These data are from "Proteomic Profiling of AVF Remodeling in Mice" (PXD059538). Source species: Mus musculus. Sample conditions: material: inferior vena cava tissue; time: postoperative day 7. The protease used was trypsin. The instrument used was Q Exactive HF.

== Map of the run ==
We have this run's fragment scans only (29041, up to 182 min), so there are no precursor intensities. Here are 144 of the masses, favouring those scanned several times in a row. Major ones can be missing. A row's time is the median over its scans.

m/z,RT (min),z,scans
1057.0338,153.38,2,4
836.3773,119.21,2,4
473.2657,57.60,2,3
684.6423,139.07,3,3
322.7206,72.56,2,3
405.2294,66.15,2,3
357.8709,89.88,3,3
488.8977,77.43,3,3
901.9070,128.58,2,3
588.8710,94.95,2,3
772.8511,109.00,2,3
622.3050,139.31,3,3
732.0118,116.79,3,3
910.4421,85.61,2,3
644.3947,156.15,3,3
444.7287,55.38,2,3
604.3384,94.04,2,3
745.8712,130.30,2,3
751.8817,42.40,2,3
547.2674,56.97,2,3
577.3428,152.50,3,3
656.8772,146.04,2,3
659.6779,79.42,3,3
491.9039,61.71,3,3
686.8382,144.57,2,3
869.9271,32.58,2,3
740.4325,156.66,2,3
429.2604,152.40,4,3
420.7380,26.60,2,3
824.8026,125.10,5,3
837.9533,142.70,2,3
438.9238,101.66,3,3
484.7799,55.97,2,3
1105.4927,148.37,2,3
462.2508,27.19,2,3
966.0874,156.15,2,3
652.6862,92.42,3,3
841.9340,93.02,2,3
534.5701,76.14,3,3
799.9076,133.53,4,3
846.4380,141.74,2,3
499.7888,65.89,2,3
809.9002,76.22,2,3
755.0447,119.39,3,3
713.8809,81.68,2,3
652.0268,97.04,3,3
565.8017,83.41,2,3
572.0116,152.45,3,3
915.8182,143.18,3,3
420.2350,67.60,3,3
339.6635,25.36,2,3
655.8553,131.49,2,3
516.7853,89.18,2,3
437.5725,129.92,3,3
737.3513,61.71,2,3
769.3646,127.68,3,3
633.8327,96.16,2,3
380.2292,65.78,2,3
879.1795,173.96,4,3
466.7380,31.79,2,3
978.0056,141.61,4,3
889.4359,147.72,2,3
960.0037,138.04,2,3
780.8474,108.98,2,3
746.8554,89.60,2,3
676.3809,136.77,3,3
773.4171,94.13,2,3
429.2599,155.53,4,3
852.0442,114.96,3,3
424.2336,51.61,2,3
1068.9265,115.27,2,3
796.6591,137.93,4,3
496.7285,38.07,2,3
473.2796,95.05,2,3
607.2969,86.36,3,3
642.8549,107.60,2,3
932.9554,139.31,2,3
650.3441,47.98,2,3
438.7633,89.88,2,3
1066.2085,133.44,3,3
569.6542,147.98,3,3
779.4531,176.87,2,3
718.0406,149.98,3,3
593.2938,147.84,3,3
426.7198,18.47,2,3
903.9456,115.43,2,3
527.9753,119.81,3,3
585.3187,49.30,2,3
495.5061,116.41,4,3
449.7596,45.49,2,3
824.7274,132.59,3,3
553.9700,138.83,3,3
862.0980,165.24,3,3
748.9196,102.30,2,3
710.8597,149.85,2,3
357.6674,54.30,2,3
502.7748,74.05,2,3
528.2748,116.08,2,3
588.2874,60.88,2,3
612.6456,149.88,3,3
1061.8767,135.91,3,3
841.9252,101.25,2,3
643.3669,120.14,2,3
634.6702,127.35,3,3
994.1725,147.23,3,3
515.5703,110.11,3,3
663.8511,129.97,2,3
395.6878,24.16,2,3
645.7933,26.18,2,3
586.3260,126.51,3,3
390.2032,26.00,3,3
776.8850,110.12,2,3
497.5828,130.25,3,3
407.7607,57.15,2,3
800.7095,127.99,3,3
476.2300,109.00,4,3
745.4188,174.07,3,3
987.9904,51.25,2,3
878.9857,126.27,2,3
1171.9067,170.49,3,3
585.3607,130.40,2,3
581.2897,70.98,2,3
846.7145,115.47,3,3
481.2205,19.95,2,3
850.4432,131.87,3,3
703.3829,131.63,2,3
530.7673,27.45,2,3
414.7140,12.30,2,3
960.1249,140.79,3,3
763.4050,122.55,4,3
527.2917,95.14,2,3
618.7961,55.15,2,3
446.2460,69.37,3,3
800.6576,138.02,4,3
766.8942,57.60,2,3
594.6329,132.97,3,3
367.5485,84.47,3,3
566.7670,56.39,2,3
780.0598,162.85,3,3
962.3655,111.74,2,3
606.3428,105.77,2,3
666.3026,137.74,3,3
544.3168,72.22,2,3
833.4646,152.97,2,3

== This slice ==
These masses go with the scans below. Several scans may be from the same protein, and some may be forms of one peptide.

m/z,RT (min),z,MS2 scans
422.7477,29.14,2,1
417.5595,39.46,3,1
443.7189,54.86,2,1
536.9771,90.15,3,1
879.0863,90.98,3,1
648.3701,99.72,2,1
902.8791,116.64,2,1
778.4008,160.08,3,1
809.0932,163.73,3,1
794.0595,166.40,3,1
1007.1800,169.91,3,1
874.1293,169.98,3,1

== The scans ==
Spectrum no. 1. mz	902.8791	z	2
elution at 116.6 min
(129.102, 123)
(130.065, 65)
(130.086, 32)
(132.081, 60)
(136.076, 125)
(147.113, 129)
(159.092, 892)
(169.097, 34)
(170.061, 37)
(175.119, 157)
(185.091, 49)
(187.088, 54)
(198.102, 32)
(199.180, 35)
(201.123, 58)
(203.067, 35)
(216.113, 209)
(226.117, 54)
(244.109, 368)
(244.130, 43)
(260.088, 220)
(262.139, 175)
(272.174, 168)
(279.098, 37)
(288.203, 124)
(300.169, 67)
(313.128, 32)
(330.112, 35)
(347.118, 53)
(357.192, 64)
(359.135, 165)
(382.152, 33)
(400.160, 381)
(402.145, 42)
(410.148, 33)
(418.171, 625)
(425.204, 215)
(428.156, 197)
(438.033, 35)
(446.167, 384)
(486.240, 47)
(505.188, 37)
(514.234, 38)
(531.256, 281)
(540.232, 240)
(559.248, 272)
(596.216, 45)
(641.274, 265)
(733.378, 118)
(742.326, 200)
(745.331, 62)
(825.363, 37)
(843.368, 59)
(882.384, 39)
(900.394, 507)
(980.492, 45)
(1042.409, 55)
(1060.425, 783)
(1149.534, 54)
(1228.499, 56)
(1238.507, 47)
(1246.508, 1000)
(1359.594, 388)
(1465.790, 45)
Putative peptide: SDGWLWC[Carbamidomethyl]GTTTDYDK (confident)
Source protein: Macrophage mannose receptor 1 (Mrc1, Q61830)
Annotation: {"129.102": "y1-H2O", "130.086": "y1-NH3", "136.076": "immonium Y", "147.113": "y1", "159.092": "immonium W", "203.067": "b2", "216.113": "internal GW-CO", "244.109": "internal GW", "244.130": "y2-H2O", "260.088": "b3", "262.139": "y2", "272.174": "internal WL-CO", "279.098": "internal DY", "300.169": "internal WL", "347.118": "internal WC[Carbamidomethyl]", "357.192": "internal GWL", "359.135": "internal DGW", "418.171": "a4", "425.204": "y3", "428.156": "b4-H2O", "446.167": "b4", "505.188": "internal WC[Carbamidomethyl]GT", "531.256": "a5", "540.232": "y4", "559.248": "b5", "641.274": "y5", "742.326": "y6", "745.331": "b6", "825.363": "y7-H2O", "843.368": "y7", "882.384": "y8-H2O", "900.394": "y8", "1042.409": "y9-H2O", "1060.425": "y9", "1228.499": "y10-H2O", "1246.508": "y10", "1359.594": "y11"}

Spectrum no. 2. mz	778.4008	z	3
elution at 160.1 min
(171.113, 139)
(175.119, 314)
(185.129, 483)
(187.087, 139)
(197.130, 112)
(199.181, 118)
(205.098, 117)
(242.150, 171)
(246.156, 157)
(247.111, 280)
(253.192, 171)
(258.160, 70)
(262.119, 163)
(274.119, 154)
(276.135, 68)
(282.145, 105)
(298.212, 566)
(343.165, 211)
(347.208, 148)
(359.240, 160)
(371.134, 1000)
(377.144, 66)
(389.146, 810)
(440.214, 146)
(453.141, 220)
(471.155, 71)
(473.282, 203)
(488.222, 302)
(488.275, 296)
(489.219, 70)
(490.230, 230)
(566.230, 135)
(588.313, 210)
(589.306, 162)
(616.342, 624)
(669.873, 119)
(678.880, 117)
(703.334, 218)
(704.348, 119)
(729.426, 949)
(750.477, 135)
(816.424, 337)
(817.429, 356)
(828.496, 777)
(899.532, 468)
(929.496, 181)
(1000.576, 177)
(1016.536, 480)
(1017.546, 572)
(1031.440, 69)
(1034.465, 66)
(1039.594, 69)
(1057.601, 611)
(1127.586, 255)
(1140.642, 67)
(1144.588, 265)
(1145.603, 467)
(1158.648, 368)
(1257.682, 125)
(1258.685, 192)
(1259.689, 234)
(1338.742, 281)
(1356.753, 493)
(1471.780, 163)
Putative peptide: DSWVFGGIDPTTGTAVLQEIAR (confident)
Source protein: N-acetylated-alpha-linked acidic dipeptidase 2 (Naalad2, Q9CZR2)
Annotation: {"171.113": "internal GI", "175.119": "y1", "185.129": "internal IA", "205.098": "internal FG", "242.150": "internal LQ", "246.156": "y2", "262.119": "internal FGG", "274.119": "internal SW", "343.165": "internal GGID", "359.240": "y3", "371.134": "b3-H2O", "389.146": "b3", "616.342": "y5", "669.873": "y13-H2O++", "678.880": "y13++", "729.426": "y6", "828.496": "y7", "899.532": "y8", "1000.576": "y9", "1039.594": "y10-H2O", "1057.601": "y10", "1140.642": "y11-H2O", "1158.648": "y11", "1259.689": "y12", "1338.742": "y13-H2O", "1356.753": "y13", "1471.780": "y14"}

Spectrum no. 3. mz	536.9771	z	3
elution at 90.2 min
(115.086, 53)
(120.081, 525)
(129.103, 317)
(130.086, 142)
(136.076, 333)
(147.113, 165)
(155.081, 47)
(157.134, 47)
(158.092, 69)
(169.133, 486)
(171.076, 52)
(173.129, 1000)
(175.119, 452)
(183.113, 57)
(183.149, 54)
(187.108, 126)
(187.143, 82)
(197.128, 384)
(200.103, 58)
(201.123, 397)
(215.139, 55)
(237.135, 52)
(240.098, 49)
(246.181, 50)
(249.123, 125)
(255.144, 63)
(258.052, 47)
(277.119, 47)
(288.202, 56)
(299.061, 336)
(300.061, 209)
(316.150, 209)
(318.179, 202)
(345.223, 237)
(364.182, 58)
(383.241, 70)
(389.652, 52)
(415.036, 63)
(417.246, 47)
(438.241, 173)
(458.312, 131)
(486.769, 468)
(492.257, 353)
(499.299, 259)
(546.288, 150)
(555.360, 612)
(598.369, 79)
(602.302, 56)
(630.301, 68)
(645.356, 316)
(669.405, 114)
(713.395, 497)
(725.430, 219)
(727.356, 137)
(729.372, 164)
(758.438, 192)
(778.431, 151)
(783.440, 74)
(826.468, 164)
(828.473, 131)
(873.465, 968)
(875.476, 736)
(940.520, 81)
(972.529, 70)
Putative peptide: RLTQVDLNNPIAVR (confident)
Source protein: N-acetylated-alpha-linked acidic dipeptidase 2 (Naalad2, Q9CZR2)
Annotation: {"158.092": "y1-NH3", "175.119": "y1", "345.223": "y3", "458.312": "y4", "499.299": "b4", "555.360": "y5", "598.369": "b5", "669.405": "y6", "713.395": "b6", "783.440": "y7", "826.468": "b7", "940.520": "b8"}
Another precursor seems to contribute: TVDLVELER (2+), giving b2 201.123, b3 316.150, y3 417.246, y4 546.288, y5 645.356, y6 758.438, y7 873.465, y8 972.529

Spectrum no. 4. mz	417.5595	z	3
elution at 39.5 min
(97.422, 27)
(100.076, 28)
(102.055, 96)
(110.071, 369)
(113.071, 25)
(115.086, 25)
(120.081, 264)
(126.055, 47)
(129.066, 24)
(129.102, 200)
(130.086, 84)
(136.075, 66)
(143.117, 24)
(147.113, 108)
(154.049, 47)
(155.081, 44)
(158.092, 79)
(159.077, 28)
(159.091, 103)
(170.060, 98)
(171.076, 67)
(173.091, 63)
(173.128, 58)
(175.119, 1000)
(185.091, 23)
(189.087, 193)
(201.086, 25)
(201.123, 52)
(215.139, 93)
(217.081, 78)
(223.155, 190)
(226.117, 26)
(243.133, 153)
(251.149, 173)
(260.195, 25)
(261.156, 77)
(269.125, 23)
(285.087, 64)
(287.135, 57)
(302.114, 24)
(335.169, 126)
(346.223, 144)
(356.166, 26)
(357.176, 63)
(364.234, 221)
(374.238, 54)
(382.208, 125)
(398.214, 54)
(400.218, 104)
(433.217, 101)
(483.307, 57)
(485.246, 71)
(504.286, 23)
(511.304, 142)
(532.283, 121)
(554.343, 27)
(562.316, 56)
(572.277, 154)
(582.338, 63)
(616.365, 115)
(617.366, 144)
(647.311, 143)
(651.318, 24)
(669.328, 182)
Putative peptide: HIIFAPSSHNK (confident)
Source protein: N-acetylated-alpha-linked acidic dipeptidase 2 (Naalad2, Q9CZR2)
Annotation: {"110.071": "immonium H", "120.081": "immonium F", "129.102": "y1-H2O", "130.086": "y1-NH3", "147.113": "y1", "223.155": "a2", "251.149": "b2", "261.156": "y2", "335.169": "y6++", "346.223": "b3-H2O", "364.234": "b3", "398.214": "y3", "483.307": "a4", "485.246": "y4", "511.304": "b4", "554.343": "a5", "572.277": "y5", "582.338": "b5", "651.318": "y6-H2O", "669.328": "y6"}

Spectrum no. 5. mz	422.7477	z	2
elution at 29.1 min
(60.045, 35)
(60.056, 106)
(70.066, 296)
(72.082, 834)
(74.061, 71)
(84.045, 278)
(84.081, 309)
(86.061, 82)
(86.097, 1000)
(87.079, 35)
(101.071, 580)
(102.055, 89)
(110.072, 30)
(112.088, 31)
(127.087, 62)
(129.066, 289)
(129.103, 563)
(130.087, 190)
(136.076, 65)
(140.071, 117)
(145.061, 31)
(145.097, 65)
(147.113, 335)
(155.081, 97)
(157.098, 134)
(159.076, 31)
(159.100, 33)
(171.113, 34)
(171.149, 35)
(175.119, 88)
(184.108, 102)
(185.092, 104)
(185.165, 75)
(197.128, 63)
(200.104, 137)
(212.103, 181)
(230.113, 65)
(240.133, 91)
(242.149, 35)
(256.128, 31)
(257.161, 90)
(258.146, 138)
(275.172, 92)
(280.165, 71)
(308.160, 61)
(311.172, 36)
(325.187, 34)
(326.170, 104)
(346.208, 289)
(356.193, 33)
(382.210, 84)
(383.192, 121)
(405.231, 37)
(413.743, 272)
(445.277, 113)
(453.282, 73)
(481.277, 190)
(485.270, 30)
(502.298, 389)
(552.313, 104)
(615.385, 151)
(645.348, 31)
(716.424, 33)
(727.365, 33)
Putative peptide: QTLGVAQK (confident)
Source protein: Mitochondrial adenyl nucleotide antiporter SLC25A24 (Slc25a24, Q8BMD8)
Annotation: {"72.082": "immonium V", "74.061": "immonium T", "84.045": "immonium Q-NH3", "84.081": "immonium K-NH3", "86.097": "immonium L/I", "101.071": "a1", "129.103": "y1-H2O", "130.087": "y1-NH3", "147.113": "y1", "157.098": "internal GV", "171.113": "internal LG", "200.104": "internal AQ", "212.103": "b2-H2O", "230.113": "b2", "257.161": "y2-H2O", "258.146": "y2-NH3", "275.172": "y2", "325.187": "b3-H2O", "326.170": "b3-NH3", "346.208": "y3", "356.193": "internal GVAQ", "382.210": "b4-H2O", "383.192": "b4-NH3", "413.743": "precursor-H2O++", "445.277": "y4", "481.277": "b5-H2O", "485.270": "y5-NH3", "502.298": "y5", "552.313": "b6-H2O", "615.385": "y6", "716.424": "y7"}

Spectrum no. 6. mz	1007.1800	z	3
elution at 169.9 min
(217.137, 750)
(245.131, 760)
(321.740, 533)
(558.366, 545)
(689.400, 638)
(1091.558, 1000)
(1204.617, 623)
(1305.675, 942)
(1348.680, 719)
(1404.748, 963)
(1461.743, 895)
Putative peptide: MLLADQGQSWKEEVVTIDTWMQGLLK (probable)
Source protein: Glutathione S-transferase P 1 (Gstp1, P19157) (or a close relative)
Annotation: {"217.137": "a2", "245.131": "b2", "558.366": "y5", "689.400": "y6", "1091.558": "y9", "1204.617": "y10", "1305.675": "y11", "1404.748": "y12"}

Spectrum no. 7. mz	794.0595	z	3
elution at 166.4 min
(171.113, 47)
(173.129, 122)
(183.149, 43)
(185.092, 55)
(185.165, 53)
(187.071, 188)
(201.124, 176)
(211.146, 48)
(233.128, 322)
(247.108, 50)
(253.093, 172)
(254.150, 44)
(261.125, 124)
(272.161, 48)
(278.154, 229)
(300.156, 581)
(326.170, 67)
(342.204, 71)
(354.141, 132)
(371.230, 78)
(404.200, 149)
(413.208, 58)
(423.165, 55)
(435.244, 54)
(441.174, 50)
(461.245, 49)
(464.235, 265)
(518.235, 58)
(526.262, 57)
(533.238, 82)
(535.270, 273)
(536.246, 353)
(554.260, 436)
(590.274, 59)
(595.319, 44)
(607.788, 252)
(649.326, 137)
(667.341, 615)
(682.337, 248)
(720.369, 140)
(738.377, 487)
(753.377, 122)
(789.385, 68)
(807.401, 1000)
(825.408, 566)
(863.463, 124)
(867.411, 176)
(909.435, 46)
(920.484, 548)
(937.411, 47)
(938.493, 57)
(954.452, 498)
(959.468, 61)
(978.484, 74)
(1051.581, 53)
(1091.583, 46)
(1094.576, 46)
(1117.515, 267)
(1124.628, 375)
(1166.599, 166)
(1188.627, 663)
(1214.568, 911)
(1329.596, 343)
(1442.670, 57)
Putative peptide: DHTSLLASILDPYSNAFAWMK (confident)
Source protein: Macrophage mannose receptor 1 (Mrc1, Q61830)
Annotation: {"173.129": "internal SL-CO", "201.124": "internal SL", "253.093": "b2", "254.150": "internal LAS-H2O", "261.125": "y2-NH3", "272.161": "internal LAS", "278.154": "y2", "326.170": "internal LDP", "342.204": "internal ILD", "354.141": "b3", "404.200": "b8-H2O++", "413.208": "b8++", "423.165": "b4-H2O", "441.174": "b4", "464.235": "y3", "526.262": "a5", "533.238": "internal PYSNA", "535.270": "y4", "536.246": "b5-H2O", "554.260": "b5", "607.788": "y10++", "649.326": "b6-H2O", "667.341": "b6", "682.337": "y5", "720.369": "b7-H2O", "738.377": "b7", "753.377": "y6", "807.401": "b8-H2O", "825.408": "b8", "867.411": "y7", "920.484": "b9-H2O", "938.493": "b9", "954.452": "y8", "1051.581": "b10", "1117.515": "y9", "1166.599": "b11", "1214.568": "y10", "1329.596": "y11", "1442.670": "y12"}

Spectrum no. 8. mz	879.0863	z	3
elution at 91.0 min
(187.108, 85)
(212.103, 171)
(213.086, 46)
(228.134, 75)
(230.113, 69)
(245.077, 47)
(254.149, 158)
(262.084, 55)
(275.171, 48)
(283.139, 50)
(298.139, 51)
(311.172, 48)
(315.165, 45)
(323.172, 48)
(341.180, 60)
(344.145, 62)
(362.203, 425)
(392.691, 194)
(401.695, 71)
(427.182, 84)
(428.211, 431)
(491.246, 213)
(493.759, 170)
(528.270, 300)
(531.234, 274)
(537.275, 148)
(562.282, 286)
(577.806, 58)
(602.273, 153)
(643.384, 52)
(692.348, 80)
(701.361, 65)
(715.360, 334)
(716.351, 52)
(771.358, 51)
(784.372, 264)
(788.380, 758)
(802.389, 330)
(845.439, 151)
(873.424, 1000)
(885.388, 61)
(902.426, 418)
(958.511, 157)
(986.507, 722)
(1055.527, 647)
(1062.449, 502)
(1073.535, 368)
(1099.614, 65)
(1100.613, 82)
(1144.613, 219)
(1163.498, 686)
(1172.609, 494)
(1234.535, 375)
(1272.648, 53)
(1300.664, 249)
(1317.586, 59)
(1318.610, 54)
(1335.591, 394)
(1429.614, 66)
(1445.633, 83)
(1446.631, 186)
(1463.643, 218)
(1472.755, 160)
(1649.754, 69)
Putative peptide: RC[Carbamidomethyl]VDALSAISVQTATC[Carbamidomethyl]NPEAESQK (confident)
Source protein: Macrophage mannose receptor 1 (Mrc1, Q61830)
Annotation: {"187.108": "internal SV", "212.103": "internal NP", "228.134": "internal VQ", "230.113": "internal QT", "262.084": "internal TC[Carbamidomethyl]", "275.171": "y2", "298.139": "internal PEA", "315.165": "internal SVQ", "362.203": "y3", "392.691": "b7-H2O++", "401.695": "b7++", "427.182": "internal PEAE", "428.211": "b8-H2O++", "491.246": "y4", "493.759": "b9++", "528.270": "b10-H2O++", "531.234": "b4", "537.275": "b10++", "562.282": "y5", "577.806": "b11-H2O++", "602.273": "b5", "692.348": "b13-H2O++", "701.361": "b13++", "715.360": "b6", "771.358": "y7-NH3", "784.372": "b7-H2O", "788.380": "y7", "802.389": "b7", "873.424": "b8", "885.388": "y8-NH3", "902.426": "y8", "958.511": "a9", "986.507": "b9", "1055.527": "b10-H2O", "1062.449": "y9", "1073.535": "b10", "1144.613": "a11", "1163.498": "y10", "1172.609": "b11", "1234.535": "y11", "1300.664": "b12", "1317.586": "y12-H2O", "1335.591": "y12", "1445.633": "y13-H2O", "1446.631": "y13-NH3", "1463.643": "y13", "1472.755": "b14", "1649.754": "y15"}

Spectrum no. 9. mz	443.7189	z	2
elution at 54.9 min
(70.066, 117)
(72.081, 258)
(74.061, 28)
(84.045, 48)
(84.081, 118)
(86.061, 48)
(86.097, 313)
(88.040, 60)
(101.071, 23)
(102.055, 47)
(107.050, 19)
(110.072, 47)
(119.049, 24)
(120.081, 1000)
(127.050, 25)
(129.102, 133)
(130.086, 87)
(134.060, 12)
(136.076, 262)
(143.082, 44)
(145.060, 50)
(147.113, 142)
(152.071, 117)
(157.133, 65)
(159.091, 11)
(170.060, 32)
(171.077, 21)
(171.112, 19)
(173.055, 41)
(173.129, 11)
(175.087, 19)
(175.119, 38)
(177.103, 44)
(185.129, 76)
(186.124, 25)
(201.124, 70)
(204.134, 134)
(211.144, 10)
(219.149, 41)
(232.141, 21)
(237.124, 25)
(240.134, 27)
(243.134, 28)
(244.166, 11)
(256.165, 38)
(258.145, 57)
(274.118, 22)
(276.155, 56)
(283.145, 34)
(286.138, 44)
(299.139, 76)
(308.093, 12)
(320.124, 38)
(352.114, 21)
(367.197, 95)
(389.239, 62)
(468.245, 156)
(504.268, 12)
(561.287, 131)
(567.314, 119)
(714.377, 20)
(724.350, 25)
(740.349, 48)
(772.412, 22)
Putative peptide: DGFVTYGK (confident)
Source protein: Macrophage mannose receptor 1 (Mrc1, Q61830)
Annotation: {"72.081": "immonium V", "74.061": "immonium T", "84.081": "immonium K-NH3", "88.040": "a1", "120.081": "immonium F", "129.102": "y1-H2O", "130.086": "y1-NH3", "136.076": "immonium Y", "145.060": "a2", "147.113": "y1", "173.055": "b2", "173.129": "internal VT-CO", "186.124": "y2-H2O", "201.124": "internal VT", "204.134": "y2", "320.124": "b3", "367.197": "y3", "468.245": "y4", "567.314": "y5", "714.377": "y6"}

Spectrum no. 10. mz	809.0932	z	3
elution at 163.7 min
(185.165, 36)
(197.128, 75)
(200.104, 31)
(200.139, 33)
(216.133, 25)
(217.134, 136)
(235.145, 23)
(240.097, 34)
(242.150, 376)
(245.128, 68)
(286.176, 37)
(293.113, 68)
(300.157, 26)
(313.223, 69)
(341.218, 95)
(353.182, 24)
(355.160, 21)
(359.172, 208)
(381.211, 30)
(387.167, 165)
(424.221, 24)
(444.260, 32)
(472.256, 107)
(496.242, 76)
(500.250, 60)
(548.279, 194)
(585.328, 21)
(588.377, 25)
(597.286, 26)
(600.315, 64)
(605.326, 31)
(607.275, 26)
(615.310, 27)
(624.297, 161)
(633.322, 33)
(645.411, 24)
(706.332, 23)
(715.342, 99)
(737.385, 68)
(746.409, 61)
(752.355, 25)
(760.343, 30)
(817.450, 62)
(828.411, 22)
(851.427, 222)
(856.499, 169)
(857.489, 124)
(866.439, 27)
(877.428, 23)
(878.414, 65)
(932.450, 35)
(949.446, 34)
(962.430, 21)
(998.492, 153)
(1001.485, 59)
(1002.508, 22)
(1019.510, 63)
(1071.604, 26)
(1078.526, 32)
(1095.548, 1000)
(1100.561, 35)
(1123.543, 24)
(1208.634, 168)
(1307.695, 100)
Putative peptide: GALVYELADSVVIPFNIQDYAK (confident)
Source protein: N-acetylated-alpha-linked acidic dipeptidase 2 (Naalad2, Q9CZR2)
Annotation: {"200.139": "y2-H2O", "217.134": "internal PF-CO", "242.150": "b3", "245.128": "internal PF", "286.176": "internal SVV", "293.113": "internal YE", "300.157": "internal LAD", "313.223": "a4", "341.218": "b4", "359.172": "internal PFN", "381.211": "y3", "472.256": "internal IPFN", "496.242": "y4", "548.279": "y9++", "600.315": "internal PFNIQ", "605.326": "a6", "607.275": "y5-NH3", "615.310": "b6-H2O", "624.297": "y5", "633.322": "b6", "715.342": "internal PFNIQD", "737.385": "y6", "746.409": "b7", "817.450": "b8", "851.427": "y7", "998.492": "y8", "1001.485": "b10-H2O", "1019.510": "b10", "1078.526": "y9-NH3", "1095.548": "y9", "1100.561": "b11-H2O", "1208.634": "y10", "1307.695": "y11"}

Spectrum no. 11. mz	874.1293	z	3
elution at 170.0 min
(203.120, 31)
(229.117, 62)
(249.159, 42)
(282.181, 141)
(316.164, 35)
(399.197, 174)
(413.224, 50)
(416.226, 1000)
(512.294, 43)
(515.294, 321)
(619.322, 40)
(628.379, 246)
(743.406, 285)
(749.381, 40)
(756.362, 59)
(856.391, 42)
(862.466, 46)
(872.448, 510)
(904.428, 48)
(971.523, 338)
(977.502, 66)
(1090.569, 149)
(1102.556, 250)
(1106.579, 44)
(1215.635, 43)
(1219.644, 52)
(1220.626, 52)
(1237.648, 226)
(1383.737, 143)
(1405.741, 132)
Putative peptide: LYGSTLNIDLFPALMVEDLVPGSR (confident)
Source protein: Peroxidasin homolog (Pxdn, Q3UQ28)
Annotation: {"229.117": "internal ID", "249.159": "a2", "282.181": "internal PAL", "316.164": "b3-H2O", "399.197": "y4-NH3", "413.224": "internal PALM", "416.226": "y4", "512.294": "internal PALMV", "515.294": "y5", "628.379": "y6", "743.406": "y7", "749.381": "b7", "862.466": "b8", "872.448": "y8", "971.523": "y9", "977.502": "b9", "1090.569": "b10", "1102.556": "y10", "1215.635": "y11", "1219.644": "b11-H2O", "1220.626": "b11-NH3", "1237.648": "b11", "1383.737": "y13", "1405.741": "b13"}

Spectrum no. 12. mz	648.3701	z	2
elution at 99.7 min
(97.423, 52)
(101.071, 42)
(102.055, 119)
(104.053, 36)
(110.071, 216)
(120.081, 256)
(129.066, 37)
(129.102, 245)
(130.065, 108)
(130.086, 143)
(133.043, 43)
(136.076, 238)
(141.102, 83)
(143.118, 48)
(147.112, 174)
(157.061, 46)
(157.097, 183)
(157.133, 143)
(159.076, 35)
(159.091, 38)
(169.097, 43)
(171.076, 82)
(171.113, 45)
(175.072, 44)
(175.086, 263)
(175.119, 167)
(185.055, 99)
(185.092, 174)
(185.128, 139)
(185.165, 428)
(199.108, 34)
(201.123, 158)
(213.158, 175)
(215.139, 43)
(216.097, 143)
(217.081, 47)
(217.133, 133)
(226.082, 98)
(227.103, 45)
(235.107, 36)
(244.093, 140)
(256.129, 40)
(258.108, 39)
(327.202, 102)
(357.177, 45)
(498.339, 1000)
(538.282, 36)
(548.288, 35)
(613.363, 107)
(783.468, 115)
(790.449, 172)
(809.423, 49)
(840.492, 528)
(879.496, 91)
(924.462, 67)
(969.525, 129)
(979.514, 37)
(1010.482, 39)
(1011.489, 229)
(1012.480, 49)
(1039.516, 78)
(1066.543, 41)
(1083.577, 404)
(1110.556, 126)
Putative peptide: IVNEGGIDPLLR (confident)
Source protein: Peroxidasin homolog (Pxdn, Q3UQ28)
Annotation: {"102.055": "immonium E", "175.119": "y1", "185.165": "a2", "213.158": "b2", "226.082": "internal EGG-H2O", "244.093": "internal EGG", "327.202": "b3", "357.177": "internal EGGI", "498.339": "y4", "613.363": "y5", "783.468": "y7", "840.492": "y8", "969.525": "y9", "1066.543": "y10-NH3", "1083.577": "y10"}

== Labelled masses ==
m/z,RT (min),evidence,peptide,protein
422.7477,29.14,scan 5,QTLGVAQK,Slc25a24
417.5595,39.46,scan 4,HIIFAPSSHNK,Naalad2
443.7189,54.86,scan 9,DGFVTYGK,Mrc1
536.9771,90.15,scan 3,RLTQVDLNNPIAVR,Naalad2
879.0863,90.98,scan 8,RC[Carbamidomethyl]VDALSAISVQTATC[Carbamidomethyl]NPEAESQK,Mrc1
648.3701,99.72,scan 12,IVNEGGIDPLLR,Pxdn
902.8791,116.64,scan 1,SDGWLWC[Carbamidomethyl]GTTTDYDK,Mrc1
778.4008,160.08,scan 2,DSWVFGGIDPTTGTAVLQEIAR,Naalad2
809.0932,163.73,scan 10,GALVYELADSVVIPFNIQDYAK,Naalad2
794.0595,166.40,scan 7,DHTSLLASILDPYSNAFAWMK,Mrc1
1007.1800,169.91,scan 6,MLLADQGQSWKEEVVTIDTWMQGLLK,Gstp1 (or a close relative)
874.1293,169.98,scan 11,LYGSTLNIDLFPALMVEDLVPGSR,Pxdn

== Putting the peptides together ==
- Scans 1, 7, 8 and 9: 4 peptides of Macrophage mannose receptor 1 (Mrc1, Q61830). These scans cover residues 34-57, 188-202, 1096-1103 and 1124-1144 of its 1456 residues.
- Scans 2, 3, 4 and 10: 4 peptides of N-acetylated-alpha-linked acidic dipeptidase 2 (Naalad2, Q9CZR2). These scans cover residues 369-390, 571-592, 639-652 and 679-689 of its 740 residues.
- Scans 11 and 12: 2 peptides of Peroxidasin homolog (Pxdn, Q3UQ28). These scans cover residues 1105-1116 and 1201-1224 of its 1475 residues.